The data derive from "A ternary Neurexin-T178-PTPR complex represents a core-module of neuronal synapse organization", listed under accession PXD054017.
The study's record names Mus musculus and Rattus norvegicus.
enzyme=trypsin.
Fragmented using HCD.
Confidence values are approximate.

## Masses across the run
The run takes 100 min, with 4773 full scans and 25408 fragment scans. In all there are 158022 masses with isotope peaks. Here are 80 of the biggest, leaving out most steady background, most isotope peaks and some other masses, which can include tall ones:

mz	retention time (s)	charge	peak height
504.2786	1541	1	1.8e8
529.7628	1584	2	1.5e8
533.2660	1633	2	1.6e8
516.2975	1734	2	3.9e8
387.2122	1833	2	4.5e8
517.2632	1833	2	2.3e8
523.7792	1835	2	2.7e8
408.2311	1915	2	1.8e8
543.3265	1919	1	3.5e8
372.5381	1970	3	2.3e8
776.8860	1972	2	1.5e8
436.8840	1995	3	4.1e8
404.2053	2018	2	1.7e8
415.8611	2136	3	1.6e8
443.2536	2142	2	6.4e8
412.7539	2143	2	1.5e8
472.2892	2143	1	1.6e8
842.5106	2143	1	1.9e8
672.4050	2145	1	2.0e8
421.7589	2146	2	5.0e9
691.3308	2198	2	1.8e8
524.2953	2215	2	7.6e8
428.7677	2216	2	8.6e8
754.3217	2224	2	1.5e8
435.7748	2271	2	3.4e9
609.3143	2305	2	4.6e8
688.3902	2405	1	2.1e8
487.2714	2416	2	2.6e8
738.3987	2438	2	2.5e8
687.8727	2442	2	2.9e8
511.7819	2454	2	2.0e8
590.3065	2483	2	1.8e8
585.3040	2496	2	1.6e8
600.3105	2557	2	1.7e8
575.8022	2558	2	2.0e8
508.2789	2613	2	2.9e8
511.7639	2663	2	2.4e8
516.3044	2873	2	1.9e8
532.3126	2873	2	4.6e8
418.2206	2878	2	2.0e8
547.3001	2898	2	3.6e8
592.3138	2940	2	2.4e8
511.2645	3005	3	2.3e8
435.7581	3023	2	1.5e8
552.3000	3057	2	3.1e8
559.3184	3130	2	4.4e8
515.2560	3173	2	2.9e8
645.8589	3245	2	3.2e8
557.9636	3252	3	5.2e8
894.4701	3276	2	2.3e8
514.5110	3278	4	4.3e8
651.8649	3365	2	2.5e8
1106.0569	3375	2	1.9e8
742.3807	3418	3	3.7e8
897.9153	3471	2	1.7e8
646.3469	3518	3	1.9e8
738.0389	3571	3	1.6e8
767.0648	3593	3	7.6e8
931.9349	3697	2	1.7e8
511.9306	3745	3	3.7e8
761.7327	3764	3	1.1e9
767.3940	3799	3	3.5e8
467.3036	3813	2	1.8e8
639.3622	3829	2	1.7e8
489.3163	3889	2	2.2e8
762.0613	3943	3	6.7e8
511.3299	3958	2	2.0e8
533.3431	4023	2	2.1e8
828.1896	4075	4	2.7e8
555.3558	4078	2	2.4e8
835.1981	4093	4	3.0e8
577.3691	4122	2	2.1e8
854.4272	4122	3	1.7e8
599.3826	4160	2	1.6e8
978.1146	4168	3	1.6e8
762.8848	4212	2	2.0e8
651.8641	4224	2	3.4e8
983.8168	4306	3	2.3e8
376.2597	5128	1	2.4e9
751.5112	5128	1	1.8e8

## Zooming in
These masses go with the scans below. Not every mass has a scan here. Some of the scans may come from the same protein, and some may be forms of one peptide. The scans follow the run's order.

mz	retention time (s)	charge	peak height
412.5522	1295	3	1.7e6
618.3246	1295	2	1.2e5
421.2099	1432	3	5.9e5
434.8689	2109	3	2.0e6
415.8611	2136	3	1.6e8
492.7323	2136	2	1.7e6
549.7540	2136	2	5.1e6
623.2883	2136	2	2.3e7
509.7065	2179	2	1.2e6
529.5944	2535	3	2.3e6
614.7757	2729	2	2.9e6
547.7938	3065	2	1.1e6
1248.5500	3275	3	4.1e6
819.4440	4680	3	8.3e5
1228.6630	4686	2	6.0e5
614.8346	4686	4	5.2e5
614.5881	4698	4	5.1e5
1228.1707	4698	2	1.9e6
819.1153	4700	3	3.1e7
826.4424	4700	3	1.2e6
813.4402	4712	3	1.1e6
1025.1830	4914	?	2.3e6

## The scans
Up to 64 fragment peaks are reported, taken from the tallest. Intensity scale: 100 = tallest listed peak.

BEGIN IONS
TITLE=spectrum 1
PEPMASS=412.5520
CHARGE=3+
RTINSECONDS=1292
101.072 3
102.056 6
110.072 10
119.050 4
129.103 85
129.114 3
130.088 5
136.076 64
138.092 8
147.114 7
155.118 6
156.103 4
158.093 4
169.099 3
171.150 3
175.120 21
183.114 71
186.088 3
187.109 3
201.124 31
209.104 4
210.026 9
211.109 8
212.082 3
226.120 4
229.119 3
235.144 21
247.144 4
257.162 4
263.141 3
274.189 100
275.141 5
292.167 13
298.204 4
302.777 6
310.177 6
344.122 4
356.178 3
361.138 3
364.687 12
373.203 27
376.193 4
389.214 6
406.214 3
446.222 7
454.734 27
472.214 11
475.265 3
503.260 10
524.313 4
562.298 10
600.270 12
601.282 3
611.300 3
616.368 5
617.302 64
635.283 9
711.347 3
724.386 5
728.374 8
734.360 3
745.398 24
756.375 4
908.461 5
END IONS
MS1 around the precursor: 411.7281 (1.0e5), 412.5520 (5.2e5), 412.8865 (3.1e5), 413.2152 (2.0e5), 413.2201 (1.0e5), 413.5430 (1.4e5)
Annotation:
y1 +R: 175.120
y2 +V: 274.189
y3 +D: 389.214
y4 +N: 503.260
y5 +N: 617.302
y6 +K: 745.398
y6^2: 373.203
y7 +Y: 908.461
y7^2: 454.734
b2 +EV: 229.119
b5^2 +VYK: 310.177
y1-NH3: 158.093
y2-NH3: 257.162
y5-NH3: 600.270
y6-NH3: 728.374
y6-NH3^2: 364.687
y7-NH3^2: 446.222
b2-H2O: 211.109
a1: 102.056
a2: 201.124
internal-VY-CO: 235.144
internal-VY: 263.141
internal-YK: 292.167
internal-NND: 344.122
internal-KNND: 472.214
imm. R: 129.114
imm. Y: 136.076
Top candidate: EVVYKNNDVR (99%)
Source protein: Neurexin-1 (Nrxn1, Q63372, Rattus norvegicus)

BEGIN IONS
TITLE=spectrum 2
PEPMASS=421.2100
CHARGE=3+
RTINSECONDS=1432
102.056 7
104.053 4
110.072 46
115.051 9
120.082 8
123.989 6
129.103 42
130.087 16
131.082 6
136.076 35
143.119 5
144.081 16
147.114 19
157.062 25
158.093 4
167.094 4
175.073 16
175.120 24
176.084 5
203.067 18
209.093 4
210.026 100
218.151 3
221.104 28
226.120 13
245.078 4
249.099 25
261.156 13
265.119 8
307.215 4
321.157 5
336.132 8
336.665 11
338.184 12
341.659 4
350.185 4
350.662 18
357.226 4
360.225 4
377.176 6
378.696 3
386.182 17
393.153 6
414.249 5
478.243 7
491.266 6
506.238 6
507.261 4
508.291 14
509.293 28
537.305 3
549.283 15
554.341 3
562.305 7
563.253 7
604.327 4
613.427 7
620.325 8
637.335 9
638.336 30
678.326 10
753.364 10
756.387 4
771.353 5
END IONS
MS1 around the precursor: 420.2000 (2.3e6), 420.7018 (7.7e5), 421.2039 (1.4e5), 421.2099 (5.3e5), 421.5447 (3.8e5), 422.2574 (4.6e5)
Annotation:
y1 +K: 147.114
y2 +N: 261.156
y2^2: 131.082
y3 +V: 360.225
y4 +M: 491.266
y5 +A: 562.305
y6^2 +H: 350.185
y7 +G: 756.387
y7^2: 378.696
y10^2 +SGI: 507.261
b2 +[-17.0265]-QH: 249.099
b3 +S: 336.132
b4 +G: 393.153
b5 +I: 506.238
b6 +G: 563.253
b7^2 +H: 350.662
b8 +A: 771.353
b8^2: 386.182
y1-H2O: 129.103
y1-NH3: 130.087
b7-H2O^2: 341.659
b8-H2O^2: 377.176
a2: 221.104
a5: 478.243
imm. M: 104.053
imm. H: 110.072
Top candidate: [-17.0265]-QHSGIGHAMVNK (99%)
Source protein: Neurexin-1 (Nrxn1, Q63372, Rattus norvegicus)

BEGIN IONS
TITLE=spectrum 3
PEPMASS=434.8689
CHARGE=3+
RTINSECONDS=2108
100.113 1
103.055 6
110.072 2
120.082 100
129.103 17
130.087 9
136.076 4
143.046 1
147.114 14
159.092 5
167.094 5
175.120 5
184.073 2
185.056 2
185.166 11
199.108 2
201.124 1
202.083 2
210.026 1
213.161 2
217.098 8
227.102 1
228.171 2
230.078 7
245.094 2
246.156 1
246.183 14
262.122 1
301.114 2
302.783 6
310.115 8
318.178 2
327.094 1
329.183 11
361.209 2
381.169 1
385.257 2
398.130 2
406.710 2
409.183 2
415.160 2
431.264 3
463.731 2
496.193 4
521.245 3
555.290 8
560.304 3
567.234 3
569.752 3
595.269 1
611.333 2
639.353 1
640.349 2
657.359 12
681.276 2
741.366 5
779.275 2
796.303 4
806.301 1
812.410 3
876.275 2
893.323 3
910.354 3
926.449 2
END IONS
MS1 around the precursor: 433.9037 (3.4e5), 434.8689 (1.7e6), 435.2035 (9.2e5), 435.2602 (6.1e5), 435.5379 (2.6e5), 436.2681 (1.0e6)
Annotation:
y1 +K: 147.114
y2 +V: 246.183
y3 +D: 361.209
y4 +H[+57.0215]: 555.290
y5 +W: 741.366
y6 +A: 812.410
y6^2: 406.710
y7 +N: 926.449
y7^2: 463.731
y8^2 +D: 521.245
b2 +FN: 262.122
y1-H2O: 129.103
y1-NH3: 130.087
y2-H2O: 228.171
y9-NH3^2: 569.752
b2-NH3: 245.094
internal-ND-CO: 202.083
internal-ND: 230.078
internal-DNA: 301.114
internal-H[+57.0215]D: 310.115
internal-WH[+57.0215]: 381.169
internal-H[+57.0215]DV: 409.183
internal-NDNA: 415.160
internal-WH[+57.0215]D: 496.193
internal-AWH[+57.0215]D: 567.234
internal-WH[+57.0215]DV: 595.269
imm. H: 110.072
imm. F: 120.082
imm. W: 159.092
Top candidate: FNDNAWH[+57.0215]DVK (75%); else something unlisted (25%)
Source protein: Neurexin-1 (Nrxn1, Q63372, Rattus norvegicus) (or a close relative), if the peptide is right

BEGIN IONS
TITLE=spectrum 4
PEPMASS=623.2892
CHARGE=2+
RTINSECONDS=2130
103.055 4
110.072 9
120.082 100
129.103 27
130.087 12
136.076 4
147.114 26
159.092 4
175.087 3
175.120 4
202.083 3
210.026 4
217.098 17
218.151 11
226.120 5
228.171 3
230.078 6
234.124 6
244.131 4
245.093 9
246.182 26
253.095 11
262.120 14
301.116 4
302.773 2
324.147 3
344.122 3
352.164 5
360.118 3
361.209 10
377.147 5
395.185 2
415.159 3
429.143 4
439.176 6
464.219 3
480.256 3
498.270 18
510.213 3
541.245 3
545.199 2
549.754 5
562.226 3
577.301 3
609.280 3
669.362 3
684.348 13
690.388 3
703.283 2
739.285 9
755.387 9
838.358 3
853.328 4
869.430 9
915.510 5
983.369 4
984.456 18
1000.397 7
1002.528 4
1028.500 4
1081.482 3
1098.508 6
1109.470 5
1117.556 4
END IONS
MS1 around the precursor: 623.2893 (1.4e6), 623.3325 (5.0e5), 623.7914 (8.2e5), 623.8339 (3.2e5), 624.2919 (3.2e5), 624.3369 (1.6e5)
Annotation:
y1 +K: 147.114
y2 +V: 246.182
y3 +D: 361.209
y4 +H: 498.270
y5 +W: 684.348
y6 +A: 755.387
y7 +N: 869.430
y8 +D: 984.456
y9 +N: 1098.508
y9^2: 549.754
b2 +FN: 262.120
b3 +D: 377.147
b5 +NA: 562.226
b8 +WHD: 1000.397
y1-H2O: 129.103
y1-NH3: 130.087
y2-H2O: 228.171
y4-H2O: 480.256
y9-NH3: 1081.482
y9-NH3^2: 541.245
b2-NH3: 245.093
b3-NH3: 360.118
b5-NH3: 545.199
b8-NH3: 983.369
a2: 234.124
internal-ND-CO: 202.083
internal-ND: 230.078
internal-HD: 253.095
internal-DNA: 301.116
internal-WH: 324.147
internal-NDN: 344.122
internal-HDV: 352.164
internal-AWH: 395.185
internal-NDNA: 415.159
internal-WHD: 439.176
internal-AWHD: 510.213
imm. H: 110.072
imm. F: 120.082
imm. W: 159.092
Top candidate: FNDNAWHDVK (99%)
Source protein: Neurexin-1 (Nrxn1, Q63372, Rattus norvegicus) (or a close relative)

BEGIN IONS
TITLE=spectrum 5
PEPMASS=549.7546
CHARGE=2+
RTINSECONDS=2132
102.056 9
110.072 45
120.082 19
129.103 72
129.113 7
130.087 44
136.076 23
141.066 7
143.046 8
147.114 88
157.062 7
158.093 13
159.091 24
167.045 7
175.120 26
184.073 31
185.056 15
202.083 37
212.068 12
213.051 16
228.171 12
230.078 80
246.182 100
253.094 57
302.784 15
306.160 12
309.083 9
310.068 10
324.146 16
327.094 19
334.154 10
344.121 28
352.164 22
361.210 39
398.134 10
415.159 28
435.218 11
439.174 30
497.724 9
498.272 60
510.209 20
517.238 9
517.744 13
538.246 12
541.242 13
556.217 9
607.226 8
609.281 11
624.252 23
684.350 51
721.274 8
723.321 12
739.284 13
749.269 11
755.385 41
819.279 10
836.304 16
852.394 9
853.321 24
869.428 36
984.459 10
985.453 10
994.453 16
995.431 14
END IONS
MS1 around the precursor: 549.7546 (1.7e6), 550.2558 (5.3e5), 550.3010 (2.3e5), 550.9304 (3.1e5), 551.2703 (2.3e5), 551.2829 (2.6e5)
Relative to scan 4, the neutral mass is about 147.07 Da lighter. The two peak together, so the shorter may have broken off the longer in the ion source. The peaks in common include that scan's y1, y2, y3, y4, y5, y6, y7 and y8. Moved by the same mass: that scan's b3 to 230.078 (b2 here), b5 to 415.159 (b4 here), b8 to 853.321 (b7 here).
Annotation:
y1 +K: 147.114
y2 +V: 246.182
y3 +D: 361.210
y4 +H: 498.272
y5 +W: 684.350
y6 +A: 755.385
y7 +N: 869.428
y7^2: 435.218
y8 +D: 984.459
b2 +ND: 230.078
b3 +N: 344.121
b4 +A: 415.159
b7 +WHD: 853.321
y1-H2O: 129.103
y1-NH3: 130.087
y2-H2O: 228.171
b2-H2O: 212.068
b2-NH3: 213.051
b3-NH3: 327.094
b4-NH3: 398.134
b6-NH3: 721.274
b7-NH3: 836.304
a2: 202.083
precursor-NH3^2: 541.242
internal-HD: 253.094
internal-WH: 324.146
internal-HDV: 352.164
internal-WHD: 439.174
internal-AWHD: 510.209
internal-WHDV: 538.246
imm. H: 110.072
imm. W: 159.091
y8 M+1: 985.453
Top candidate: NDNAWHDVK (99%)
Source protein: Neurexin-1 (Nrxn1, Q63372, Rattus norvegicus) (or a close relative)

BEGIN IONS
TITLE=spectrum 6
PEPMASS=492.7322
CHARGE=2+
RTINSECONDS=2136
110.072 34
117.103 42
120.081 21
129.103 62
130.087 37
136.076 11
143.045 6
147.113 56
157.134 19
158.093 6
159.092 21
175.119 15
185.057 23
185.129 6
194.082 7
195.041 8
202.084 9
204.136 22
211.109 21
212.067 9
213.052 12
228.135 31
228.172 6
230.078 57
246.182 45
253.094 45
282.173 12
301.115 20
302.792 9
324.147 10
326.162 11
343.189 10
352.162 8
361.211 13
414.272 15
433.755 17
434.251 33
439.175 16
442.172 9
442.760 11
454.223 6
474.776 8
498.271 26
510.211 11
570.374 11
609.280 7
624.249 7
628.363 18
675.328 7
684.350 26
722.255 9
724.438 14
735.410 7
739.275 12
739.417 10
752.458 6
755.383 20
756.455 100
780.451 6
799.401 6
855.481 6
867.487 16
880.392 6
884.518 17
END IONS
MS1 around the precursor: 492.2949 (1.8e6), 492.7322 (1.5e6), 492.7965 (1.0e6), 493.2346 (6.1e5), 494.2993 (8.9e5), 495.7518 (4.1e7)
Compared with scan 5, this peptide measures about 114.04 Da lighter. The two peak together, so the shorter may have broken off the longer in the ion source. Shared peaks include that scan's y1, y2, y3, y4, y5 and y6. Moved by the same mass: that scan's b3 to 230.078 (b2 here), b4 to 301.115 (b3 here), b7 to 739.275 (b6 here).
Annotation:
y1 +K: 147.113
y2 +V: 246.182
y3 +D: 361.211
y4 +H: 498.271
y5 +W: 684.350
y6 +A: 755.383
b2 +DN: 230.078
b3 +A: 301.115
b5 +WH: 624.249
b6 +D: 739.275
y1-H2O: 129.103
y1-NH3: 130.087
y2-H2O: 228.172
b2-H2O: 212.067
b2-NH3: 213.052
b6-NH3: 722.255
a2: 202.084
internal-HDV: 352.162
internal-WHD: 439.175
internal-AWHD: 510.211
imm. H: 110.072
imm. W: 159.092
Top candidate: DNAWHDVK (99%)
Source protein: Neurexin-1 (Nrxn1, Q63372, Rattus norvegicus) (or a close relative)

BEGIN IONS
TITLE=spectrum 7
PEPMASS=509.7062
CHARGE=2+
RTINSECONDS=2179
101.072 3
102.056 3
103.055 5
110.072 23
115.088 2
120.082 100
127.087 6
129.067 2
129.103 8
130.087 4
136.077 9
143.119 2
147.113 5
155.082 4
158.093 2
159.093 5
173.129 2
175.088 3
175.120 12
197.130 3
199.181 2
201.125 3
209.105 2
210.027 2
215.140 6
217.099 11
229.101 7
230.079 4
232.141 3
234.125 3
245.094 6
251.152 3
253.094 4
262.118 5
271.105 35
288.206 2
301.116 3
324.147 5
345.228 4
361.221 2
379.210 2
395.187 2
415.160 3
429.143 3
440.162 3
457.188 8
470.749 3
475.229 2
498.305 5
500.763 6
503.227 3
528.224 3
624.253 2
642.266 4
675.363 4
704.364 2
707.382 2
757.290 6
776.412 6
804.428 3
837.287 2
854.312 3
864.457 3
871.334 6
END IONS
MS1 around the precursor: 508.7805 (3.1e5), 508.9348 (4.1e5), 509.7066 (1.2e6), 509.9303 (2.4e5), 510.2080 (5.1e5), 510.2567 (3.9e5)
Compared with scan 4, the neutral mass is about 227.17 Da lighter. Recurring here: scan 4's b2. Moved by the same mass: scan 4's y4 to 271.105 (y2 here), y5 to 457.188 (y3 here), y6 to 528.224 (y4 here), y7 to 642.266 (y5 here), y8 to 757.290 (y6 here).
Annotation:
y2 +HD: 271.105
y3 +W: 457.188
y4 +A: 528.224
y5 +N: 642.266
y6 +D: 757.290
y7 +N: 871.334
b2 +FN: 262.118
y2-H2O: 253.094
y5-H2O: 624.253
y7-NH3: 854.312
b2-NH3: 245.094
a2: 234.125
internal-ND: 230.079
internal-DNA: 301.116
internal-WH: 324.147
internal-AWH: 395.187
internal-NDNA: 415.160
imm. H: 110.072
imm. F: 120.082
imm. W: 159.093
Top candidate: FNDNAWHD (99%)
Source protein: Neurexin-1 (Nrxn1, Q63372, Rattus norvegicus) (or a close relative)

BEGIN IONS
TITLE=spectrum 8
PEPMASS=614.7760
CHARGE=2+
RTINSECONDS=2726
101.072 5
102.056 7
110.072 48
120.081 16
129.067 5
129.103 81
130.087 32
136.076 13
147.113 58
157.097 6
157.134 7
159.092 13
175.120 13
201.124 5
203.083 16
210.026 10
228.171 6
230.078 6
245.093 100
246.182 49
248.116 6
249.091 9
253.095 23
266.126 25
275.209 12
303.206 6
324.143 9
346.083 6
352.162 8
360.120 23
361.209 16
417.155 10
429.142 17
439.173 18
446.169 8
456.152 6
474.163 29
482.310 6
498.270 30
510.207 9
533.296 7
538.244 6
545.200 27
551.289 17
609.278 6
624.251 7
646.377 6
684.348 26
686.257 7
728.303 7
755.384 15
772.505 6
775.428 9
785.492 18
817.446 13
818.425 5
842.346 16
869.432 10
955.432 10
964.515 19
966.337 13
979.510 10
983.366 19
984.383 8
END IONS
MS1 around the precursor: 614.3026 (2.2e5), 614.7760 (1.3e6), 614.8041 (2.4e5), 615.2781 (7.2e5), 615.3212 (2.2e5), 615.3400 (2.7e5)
Against scan 4, the neutral mass is about 17.03 Da lighter. Shared peaks include scan 4's y1, y2, y3, y4, y5, y6 and y7. Shifted by that mass: scan 4's b2 to 245.093, b3 to 360.120, b5 to 545.200, b8 to 983.366.
Annotation:
y1 +K: 147.113
y2 +V: 246.182
y3 +D: 361.209
y4 +H: 498.270
y5 +W: 684.348
y6 +A: 755.384
y7 +N: 869.432
b2 +FN[-17.0265]: 245.093
b3 +D: 360.120
b4 +N: 474.163
b5 +A: 545.200
b8 +WHD: 983.366
y1-H2O: 129.103
y1-NH3: 130.087
y2-H2O: 228.171
b4-H2O: 456.152
b8-NH3: 966.337
a4: 446.169
internal-DN: 230.078
internal-HD: 253.095
internal-HDV: 352.162
internal-WHD: 439.173
internal-WHDV: 538.244
imm. H: 110.072
imm. F: 120.081
imm. W: 159.092
Top candidate: FN[-17.0265]DNAWHDVK (75%); else something unlisted (25%)
Source protein: Neurexin-1 (Nrxn1, Q63372, Rattus norvegicus) (or a close relative), if the peptide is right

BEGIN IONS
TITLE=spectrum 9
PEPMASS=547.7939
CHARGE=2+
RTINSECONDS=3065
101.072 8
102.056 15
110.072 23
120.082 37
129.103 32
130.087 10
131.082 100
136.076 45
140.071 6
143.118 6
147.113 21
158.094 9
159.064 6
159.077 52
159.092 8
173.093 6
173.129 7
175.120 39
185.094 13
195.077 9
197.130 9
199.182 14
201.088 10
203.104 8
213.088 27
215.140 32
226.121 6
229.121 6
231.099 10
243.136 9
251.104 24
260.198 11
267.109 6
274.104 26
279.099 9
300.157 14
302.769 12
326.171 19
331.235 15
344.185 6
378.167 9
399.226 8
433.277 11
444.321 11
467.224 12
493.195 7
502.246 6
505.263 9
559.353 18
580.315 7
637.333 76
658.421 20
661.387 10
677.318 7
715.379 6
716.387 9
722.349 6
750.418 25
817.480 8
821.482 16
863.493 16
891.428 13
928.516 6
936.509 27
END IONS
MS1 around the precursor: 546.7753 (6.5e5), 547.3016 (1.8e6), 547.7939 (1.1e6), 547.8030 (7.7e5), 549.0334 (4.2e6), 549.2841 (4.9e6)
Annotation:
y1 +K: 147.113
y2 +L: 260.198
y3 +A: 331.235
y4 +L: 444.321
y5 +N[+0.9840]: 559.353
y6 +V: 658.421
y7 +Y: 821.482
y8 +D: 936.509
b2 +SA: 159.077
b3 +D: 274.104
y1-H2O: 129.103
y1-NH3: 130.087
a2: 131.082
internal-N[+0.9840]LA: 300.157
internal-DYV: 378.167
internal-VN[+0.9840]LA: 399.226
internal-DYVN[+0.9840]: 493.195
imm. Y: 136.076
Top candidate: SADYVN[+0.9840]LALK (99%)
Source protein: Neurexin-1 (Nrxn1, Q63372, Rattus norvegicus) (or a close relative)

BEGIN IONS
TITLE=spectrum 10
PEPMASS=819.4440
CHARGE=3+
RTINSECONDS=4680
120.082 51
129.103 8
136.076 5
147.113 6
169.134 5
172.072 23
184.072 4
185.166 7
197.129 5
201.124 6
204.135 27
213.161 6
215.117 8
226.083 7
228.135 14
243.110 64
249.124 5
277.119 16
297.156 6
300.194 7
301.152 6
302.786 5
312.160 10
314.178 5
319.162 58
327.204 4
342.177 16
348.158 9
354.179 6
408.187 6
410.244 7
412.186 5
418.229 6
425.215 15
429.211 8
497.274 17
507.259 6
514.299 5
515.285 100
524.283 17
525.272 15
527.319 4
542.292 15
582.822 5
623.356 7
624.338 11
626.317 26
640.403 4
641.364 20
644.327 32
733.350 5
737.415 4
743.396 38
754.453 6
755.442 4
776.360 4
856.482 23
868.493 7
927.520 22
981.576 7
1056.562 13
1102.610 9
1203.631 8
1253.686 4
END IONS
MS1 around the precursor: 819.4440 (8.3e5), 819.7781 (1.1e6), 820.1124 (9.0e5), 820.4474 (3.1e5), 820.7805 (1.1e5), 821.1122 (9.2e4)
Annotation:
y1 +K: 147.113
y2 +G: 204.135
y3 +N[+0.9840]: 319.162
y4 +V: 418.229
y5 +P: 515.285
y6 +E: 644.327
y7 +V: 743.396
y8 +L: 856.482
y9 +A: 927.520
y10 +E: 1056.562
y11 +F: 1203.631
b2 +NG: 172.072
b3 +A: 243.110
b4 +V: 342.177
b5 +S: 429.211
b6 +L: 542.292
b7 +V: 641.364
b8 +I: 754.453
b9 +N: 868.493
b10 +L: 981.576
b14: 1253.686
y1-H2O: 129.103
y3-H2O: 301.152
y6-H2O: 626.317
b3-NH3: 226.083
b5-NH3: 412.186
b6-H2O: 524.283
b6-NH3: 525.272
b7-H2O: 623.356
b7-NH3: 624.338
b8-NH3: 737.415
a3: 215.117
a6: 514.299
internal-PV-CO: 169.134
internal-LV-CO: 185.166
internal-PV: 197.129
internal-SL: 201.124
internal-LV: 213.161
internal-IN: 228.135
internal-FE-CO: 249.124
internal-FE: 277.119
internal-VSL: 300.194
internal-VIN: 327.204
internal-AFE: 348.158
imm. F: 120.082
Top candidate: NGAVSLVINLGSGAFEALVEPVN[+0.9840]GK (99%)
Source protein: Neurexin-1 (Nrxn1, Q63372, Rattus norvegicus)

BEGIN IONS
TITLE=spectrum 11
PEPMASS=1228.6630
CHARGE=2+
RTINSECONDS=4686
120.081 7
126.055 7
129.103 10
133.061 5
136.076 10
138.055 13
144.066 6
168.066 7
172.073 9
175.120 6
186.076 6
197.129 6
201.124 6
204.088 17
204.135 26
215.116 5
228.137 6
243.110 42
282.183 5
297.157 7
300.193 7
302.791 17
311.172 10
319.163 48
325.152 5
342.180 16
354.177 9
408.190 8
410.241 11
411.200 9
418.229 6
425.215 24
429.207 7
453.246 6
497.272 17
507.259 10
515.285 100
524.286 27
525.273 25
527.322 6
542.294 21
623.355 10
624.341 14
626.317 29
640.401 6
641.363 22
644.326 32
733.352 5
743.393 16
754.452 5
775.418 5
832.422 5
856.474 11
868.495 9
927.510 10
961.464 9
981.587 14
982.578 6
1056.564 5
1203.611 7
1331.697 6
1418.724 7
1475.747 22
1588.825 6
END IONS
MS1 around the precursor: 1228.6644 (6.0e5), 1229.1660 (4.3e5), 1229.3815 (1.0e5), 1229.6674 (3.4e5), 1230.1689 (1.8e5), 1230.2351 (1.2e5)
The same neutral mass as scan 10, at another charge and at about the same time. Shared peaks include that scan's y4, y5, y6, y7, y8, y9, y10 and y11.
Annotation:
y2 +GK: 204.135
y3 +N[+0.9840]: 319.163
y4 +V: 418.229
y5 +P: 515.285
y6 +E: 644.326
y7 +V: 743.393
y8 +L: 856.474
y9 +A: 927.510
y10 +E: 1056.564
y11 +F: 1203.611
y13 +GA: 1331.697
y14 +S: 1418.724
y15 +G: 1475.747
y16 +L: 1588.825
b2 +NG: 172.073
b3 +A: 243.110
b4 +V: 342.180
b5 +S: 429.207
b6 +L: 542.294
b7 +V: 641.363
b8 +I: 754.452
b9 +N: 868.495
b10 +L: 981.587
y1-H2O: 129.103
y6-H2O: 626.317
b4-NH3: 325.152
b5-H2O: 411.200
b6-H2O: 524.286
b6-NH3: 525.273
b7-H2O: 623.355
b7-NH3: 624.341
a3: 215.116
internal-PV: 197.129
internal-SL: 201.124
internal-IN: 228.137
internal-VSL-H2O: 282.183
internal-VSL: 300.193
imm. F: 120.081
Top candidate: NGAVSLVINLGSGAFEALVEPVN[+0.9840]GK (99%)
Source protein: Neurexin-1 (Nrxn1, Q63372, Rattus norvegicus)

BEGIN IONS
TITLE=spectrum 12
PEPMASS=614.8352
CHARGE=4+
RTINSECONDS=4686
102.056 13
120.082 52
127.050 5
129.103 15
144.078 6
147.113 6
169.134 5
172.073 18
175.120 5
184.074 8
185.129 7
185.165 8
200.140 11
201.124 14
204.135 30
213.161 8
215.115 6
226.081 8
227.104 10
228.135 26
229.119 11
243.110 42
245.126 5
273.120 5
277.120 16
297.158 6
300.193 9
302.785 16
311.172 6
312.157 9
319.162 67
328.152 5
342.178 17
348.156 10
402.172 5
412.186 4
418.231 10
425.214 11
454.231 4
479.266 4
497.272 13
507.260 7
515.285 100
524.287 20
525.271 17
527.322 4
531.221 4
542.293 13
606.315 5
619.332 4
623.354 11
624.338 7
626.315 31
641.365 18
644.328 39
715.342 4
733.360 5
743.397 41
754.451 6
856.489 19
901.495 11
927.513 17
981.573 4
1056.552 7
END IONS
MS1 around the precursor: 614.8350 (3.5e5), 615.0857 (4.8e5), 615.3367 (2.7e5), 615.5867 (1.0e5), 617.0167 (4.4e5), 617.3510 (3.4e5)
Same neutral mass as scan 11, at another charge and at about the same time. Recurring here: that scan's y3, y4, y5, y6, y7, y8, y9 and y10.
Annotation:
y1 +K: 147.113
y2 +G: 204.135
y3 +N[+0.9840]: 319.162
y4 +V: 418.231
y5 +P: 515.285
y6 +E: 644.328
y7 +V: 743.397
y8 +L: 856.489
y9 +A: 927.513
y10 +E: 1056.552
b2 +NG: 172.073
b3 +A: 243.110
b4 +V: 342.178
b6 +SL: 542.293
b7 +V: 641.365
b8 +I: 754.451
b10 +NL: 981.573
y1-H2O: 129.103
y6-H2O: 626.315
b3-NH3: 226.081
b5-NH3: 412.186
b6-H2O: 524.287
b6-NH3: 525.271
b7-H2O: 623.354
b7-NH3: 624.338
a2: 144.078
a3: 215.115
internal-AL: 185.129
internal-LV-CO: 185.165
internal-IN-CO: 200.140
internal-SL: 201.124
internal-LV: 213.161
internal-EP: 227.104
internal-IN: 228.135
internal-VE: 229.119
internal-GSGA: 273.120
internal-FE: 277.120
internal-VSL: 300.193
internal-PVN[+0.9840]: 312.157
internal-AFE: 348.156
imm. E: 102.056
imm. F: 120.082
Top candidate: NGAVSLVINLGSGAFEALVEPVN[+0.9840]GK (99%)
Source protein: Neurexin-1 (Nrxn1, Q63372, Rattus norvegicus)

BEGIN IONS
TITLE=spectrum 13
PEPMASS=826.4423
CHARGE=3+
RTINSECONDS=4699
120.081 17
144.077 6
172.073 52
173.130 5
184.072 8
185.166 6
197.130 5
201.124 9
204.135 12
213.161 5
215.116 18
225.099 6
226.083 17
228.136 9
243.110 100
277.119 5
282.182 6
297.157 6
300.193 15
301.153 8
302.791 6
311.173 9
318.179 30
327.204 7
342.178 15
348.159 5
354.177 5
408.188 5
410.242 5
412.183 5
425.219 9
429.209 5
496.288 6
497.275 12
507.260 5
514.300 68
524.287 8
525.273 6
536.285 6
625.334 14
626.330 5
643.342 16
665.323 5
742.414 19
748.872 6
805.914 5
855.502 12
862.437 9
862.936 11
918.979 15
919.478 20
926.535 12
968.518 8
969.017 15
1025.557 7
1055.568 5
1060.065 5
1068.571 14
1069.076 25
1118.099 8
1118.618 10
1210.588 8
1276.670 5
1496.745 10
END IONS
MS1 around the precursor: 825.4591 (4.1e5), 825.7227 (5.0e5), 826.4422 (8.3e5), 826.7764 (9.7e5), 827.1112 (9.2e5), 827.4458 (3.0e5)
Compared with scan 12, the neutral mass is about 20.99 Da heavier. Shared peaks include that scan's b2, b3, b4 and y2.
Annotation:
y2 +GK: 204.135
y3 +N: 318.179
y5 +PV: 514.300
y6 +E: 643.342
y7 +V: 742.414
y8 +L: 855.502
y9 +A: 926.535
y15: 1496.745
y15^2: 748.872
y17^2 +NL: 862.437
y18^2 +I: 918.979
y19^2 +V: 968.518
y21^2 +SL: 1068.571
y22^2 +V: 1118.099
b2 +NG: 172.073
b3 +A: 243.110
b4 +V: 342.178
b5 +S: 429.209
y3-NH3: 301.153
y5-NH3: 497.275
y6-H2O: 625.334
y21-NH3^2: 1060.065
b3-H2O: 225.099
b3-NH3: 226.083
b5-NH3: 412.183
b6-H2O: 524.287
b6-NH3: 525.273
a2: 144.077
a3: 215.116
internal-SL-CO: 173.130
internal-LV-CO: 185.166
internal-PV: 197.130
internal-SL: 201.124
internal-LV: 213.161
internal-IN: 228.136
internal-VSL-H2O: 282.182
internal-VSL: 300.193
internal-PVN: 311.173
internal-VIN: 327.204
imm. F: 120.081
y17^2 M+1: 862.936
y18^2 M+1: 919.478
y19^2 M+1: 969.017
y21^2 M+1: 1069.076
Top candidate: NGAVSLVINLGSGAFEALVEPVNGK with a sodium ion in place of a proton (+21.982 Da) (unlocalised) (90%)
Source protein: Neurexin-1 (Nrxn1, Q63372, Rattus norvegicus)

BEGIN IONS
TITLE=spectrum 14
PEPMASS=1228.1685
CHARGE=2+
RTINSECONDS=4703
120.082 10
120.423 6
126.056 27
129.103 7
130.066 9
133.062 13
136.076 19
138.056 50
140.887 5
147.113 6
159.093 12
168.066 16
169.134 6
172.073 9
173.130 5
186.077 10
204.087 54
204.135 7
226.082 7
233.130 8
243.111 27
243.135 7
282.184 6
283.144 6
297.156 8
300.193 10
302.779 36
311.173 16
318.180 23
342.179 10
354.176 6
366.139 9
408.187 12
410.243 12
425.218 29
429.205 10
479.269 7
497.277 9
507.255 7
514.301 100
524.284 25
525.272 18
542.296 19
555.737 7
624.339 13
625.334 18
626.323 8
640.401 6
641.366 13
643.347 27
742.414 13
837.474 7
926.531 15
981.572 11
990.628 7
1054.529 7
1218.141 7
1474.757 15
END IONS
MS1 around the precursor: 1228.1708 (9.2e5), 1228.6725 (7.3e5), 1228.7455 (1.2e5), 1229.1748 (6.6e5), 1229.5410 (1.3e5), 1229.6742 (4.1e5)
Relative to scan 10, this peptide measures about 0.99 Da lighter. Recurring here: that scan's b3, b4, b5, b6, b7, b10, y1 and y2. Moved by the same mass: scan 10's y3 to 318.180, y5 to 514.301, y6 to 643.347, y7 to 742.414, y9 to 926.531.
Annotation:
y1 +K: 147.113
y2 +G: 204.135
y3 +N: 318.180
y5 +PV: 514.301
y6 +E: 643.347
y7 +V: 742.414
y9 +AL: 926.531
y15: 1474.757
b2 +NG: 172.073
b3 +A: 243.111
b4 +V: 342.179
b5 +S: 429.205
b6 +L: 542.296
b7 +V: 641.366
b10 +INL: 981.572
y1-H2O: 129.103
y5-NH3: 497.277
y6-H2O: 625.334
y6-NH3: 626.323
y8-H2O: 837.474
b3-NH3: 226.082
b6-H2O: 524.284
b6-NH3: 525.272
b7-NH3: 624.339
internal-VSL-H2O: 282.184
internal-VSL: 300.193
internal-PVN: 311.173
imm. F: 120.082
Top candidate: NGAVSLVINLGSGAFEALVEPVNGK (99%)
Source protein: Neurexin-1 (Nrxn1, Q63372, Rattus norvegicus)

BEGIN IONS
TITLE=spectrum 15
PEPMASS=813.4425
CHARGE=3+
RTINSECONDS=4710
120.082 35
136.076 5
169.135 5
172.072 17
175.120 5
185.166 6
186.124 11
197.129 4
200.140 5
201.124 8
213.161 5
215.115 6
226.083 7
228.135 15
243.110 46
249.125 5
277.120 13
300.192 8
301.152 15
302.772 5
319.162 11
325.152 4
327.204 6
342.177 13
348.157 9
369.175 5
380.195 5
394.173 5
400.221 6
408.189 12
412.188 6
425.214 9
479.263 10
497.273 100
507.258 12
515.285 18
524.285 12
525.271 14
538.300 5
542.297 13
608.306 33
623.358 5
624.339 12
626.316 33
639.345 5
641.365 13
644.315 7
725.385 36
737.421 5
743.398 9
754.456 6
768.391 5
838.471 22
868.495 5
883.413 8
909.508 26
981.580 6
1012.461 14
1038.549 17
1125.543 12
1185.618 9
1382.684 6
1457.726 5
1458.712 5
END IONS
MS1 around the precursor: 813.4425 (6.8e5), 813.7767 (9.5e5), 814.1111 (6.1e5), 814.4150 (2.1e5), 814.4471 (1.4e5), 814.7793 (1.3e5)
Against scan 14, the neutral mass is about 17.02 Da lighter. Recurring here: that scan's b2, b3, b4, b6, b7 and b10. Shifted by that mass: that scan's y5 to 497.273, y6 to 626.316, y7 to 725.385, y9 to 909.508, y15 to 1457.726.
Annotation:
y3 +N[-17.0265]GK: 301.152
y4 +V: 400.221
y5 +P: 497.273
y6 +E: 626.316
y7 +V: 725.385
y8 +L: 838.471
y9 +A: 909.508
y10 +E: 1038.549
y11 +F: 1185.618
y15: 1457.726
b2 +NG: 172.072
b3 +A: 243.110
b4 +V: 342.177
b6 +SL: 542.297
b7 +V: 641.365
b8 +I: 754.456
b9 +N: 868.495
b10 +L: 981.580
y2-H2O: 186.124
y6-H2O: 608.306
b3-NH3: 226.083
b4-NH3: 325.152
b5-NH3: 412.188
b6-H2O: 524.285
b6-NH3: 525.271
b7-H2O: 623.358
b7-NH3: 624.339
b8-NH3: 737.421
a3: 215.115
internal-PV-CO: 169.135
internal-LV-CO: 185.166
internal-PV: 197.129
internal-IN-CO: 200.140
internal-SL: 201.124
internal-LV: 213.161
internal-IN: 228.135
internal-FE-CO: 249.125
internal-FE: 277.120
internal-VSL: 300.192
internal-VIN: 327.204
internal-AFE: 348.157
imm. F: 120.082
Top candidate: NGAVSLVINLGSGAFEALVEPVN[-17.0265]GK (75%); else something unlisted (25%)
Source protein: Neurexin-1 (Nrxn1, Q63372, Rattus norvegicus), if the peptide is right

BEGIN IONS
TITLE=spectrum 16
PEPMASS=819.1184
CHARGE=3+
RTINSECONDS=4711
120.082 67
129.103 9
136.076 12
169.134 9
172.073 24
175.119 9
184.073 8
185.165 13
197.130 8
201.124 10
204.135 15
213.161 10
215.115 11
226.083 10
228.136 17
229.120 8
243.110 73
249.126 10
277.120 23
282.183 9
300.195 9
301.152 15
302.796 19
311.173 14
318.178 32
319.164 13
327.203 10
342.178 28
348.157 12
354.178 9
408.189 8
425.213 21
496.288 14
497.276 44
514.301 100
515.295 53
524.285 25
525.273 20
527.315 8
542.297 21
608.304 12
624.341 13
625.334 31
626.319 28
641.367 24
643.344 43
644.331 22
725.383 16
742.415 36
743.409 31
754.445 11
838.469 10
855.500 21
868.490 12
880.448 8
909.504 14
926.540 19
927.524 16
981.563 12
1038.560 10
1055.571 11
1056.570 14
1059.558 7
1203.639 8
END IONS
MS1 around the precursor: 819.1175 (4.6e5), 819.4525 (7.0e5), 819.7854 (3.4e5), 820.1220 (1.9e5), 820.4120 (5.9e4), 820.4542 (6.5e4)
Same neutral mass as scan 14, at another charge and at about the same time. Shared peaks include that scan's b7, b10, y2, y3, y5, y6, y7 and y9.
Annotation:
y2 +GK: 204.135
y3 +N: 318.178
y5 +PV: 514.301
y6 +E: 643.344
y7 +V: 742.415
y8 +L: 855.500
y9 +A: 926.540
y10 +E: 1055.571
b2 +NG: 172.073
b3 +A: 243.110
b4 +V: 342.178
b6 +SL: 542.297
b7 +V: 641.367
b8 +I: 754.445
b9 +N: 868.490
b10 +L: 981.563
y1-H2O: 129.103
y3-NH3: 301.152
y5-NH3: 497.276
y6-H2O: 625.334
y6-NH3: 626.319
y7-NH3: 725.383
y8-NH3: 838.469
y9-NH3: 909.504
y10-NH3: 1038.560
b3-NH3: 226.083
b6-H2O: 524.285
b6-NH3: 525.273
b7-NH3: 624.341
a3: 215.115
internal-PV-CO: 169.134
internal-LV-CO: 185.165
internal-PV: 197.130
internal-SL: 201.124
internal-LV: 213.161
internal-IN: 228.136
internal-VE: 229.120
internal-FE-CO: 249.126
internal-FE: 277.120
internal-VSL-H2O: 282.183
internal-VSL: 300.195
internal-PVN: 311.173
internal-VIN: 327.203
internal-AFE: 348.157
imm. F: 120.082
y10 M+1: 1056.570
Top candidate: NGAVSLVINLGSGAFEALVEPVNGK (99%)
Source protein: Neurexin-1 (Nrxn1, Q63372, Rattus norvegicus)

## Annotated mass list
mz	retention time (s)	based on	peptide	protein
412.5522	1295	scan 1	EVVYKNNDVR	Nrxn1
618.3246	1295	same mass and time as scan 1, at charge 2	EVVYKNNDVR	Nrxn1
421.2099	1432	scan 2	[-17.0265]-QHSGIGHAMVNK	Nrxn1
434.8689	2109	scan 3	FNDNAWH[+57.0215]DVK (uncertain)	Nrxn1 (or a close relative), if the peptide is right
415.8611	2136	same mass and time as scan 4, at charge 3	FNDNAWHDVK	Nrxn1 (or a close relative)
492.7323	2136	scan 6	DNAWHDVK	Nrxn1 (or a close relative)
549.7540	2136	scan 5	NDNAWHDVK	Nrxn1 (or a close relative)
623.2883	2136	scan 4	FNDNAWHDVK	Nrxn1 (or a close relative)
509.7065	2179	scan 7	FNDNAWHD	Nrxn1 (or a close relative)
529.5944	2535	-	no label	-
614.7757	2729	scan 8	FN[-17.0265]DNAWHDVK (uncertain)	Nrxn1 (or a close relative), if the peptide is right
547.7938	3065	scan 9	SADYVN[+0.9840]LALK	Nrxn1 (or a close relative)
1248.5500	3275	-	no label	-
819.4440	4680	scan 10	NGAVSLVINLGSGAFEALVEPVN[+0.9840]GK	Nrxn1
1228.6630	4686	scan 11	NGAVSLVINLGSGAFEALVEPVN[+0.9840]GK	Nrxn1
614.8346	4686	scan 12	NGAVSLVINLGSGAFEALVEPVN[+0.9840]GK	Nrxn1
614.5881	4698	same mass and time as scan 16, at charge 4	NGAVSLVINLGSGAFEALVEPVNGK	Nrxn1
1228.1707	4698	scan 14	NGAVSLVINLGSGAFEALVEPVNGK	Nrxn1
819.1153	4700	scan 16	NGAVSLVINLGSGAFEALVEPVNGK	Nrxn1
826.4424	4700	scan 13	NGAVSLVINLGSGAFEALVEPVNGK + a sodium ion in place of a proton (+21.982 Da) (site open)	Nrxn1
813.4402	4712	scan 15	NGAVSLVINLGSGAFEALVEPVN[-17.0265]GK (uncertain)	Nrxn1, if the peptide is right
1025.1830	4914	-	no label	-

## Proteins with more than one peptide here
- Scans 1, 2, 4, 5, 6, 7, 9, 10, 11, 12, 13, 14 and 16: 8 peptides of Neurexin-1 (Nrxn1, Q63372, Rattus norvegicus). These scans cover residues 343-387, 394-405 and 463-472 of its 1530 residues. 5 of the peptides could also come from a close relative. Scans 3, 8 and 15 may belong here too.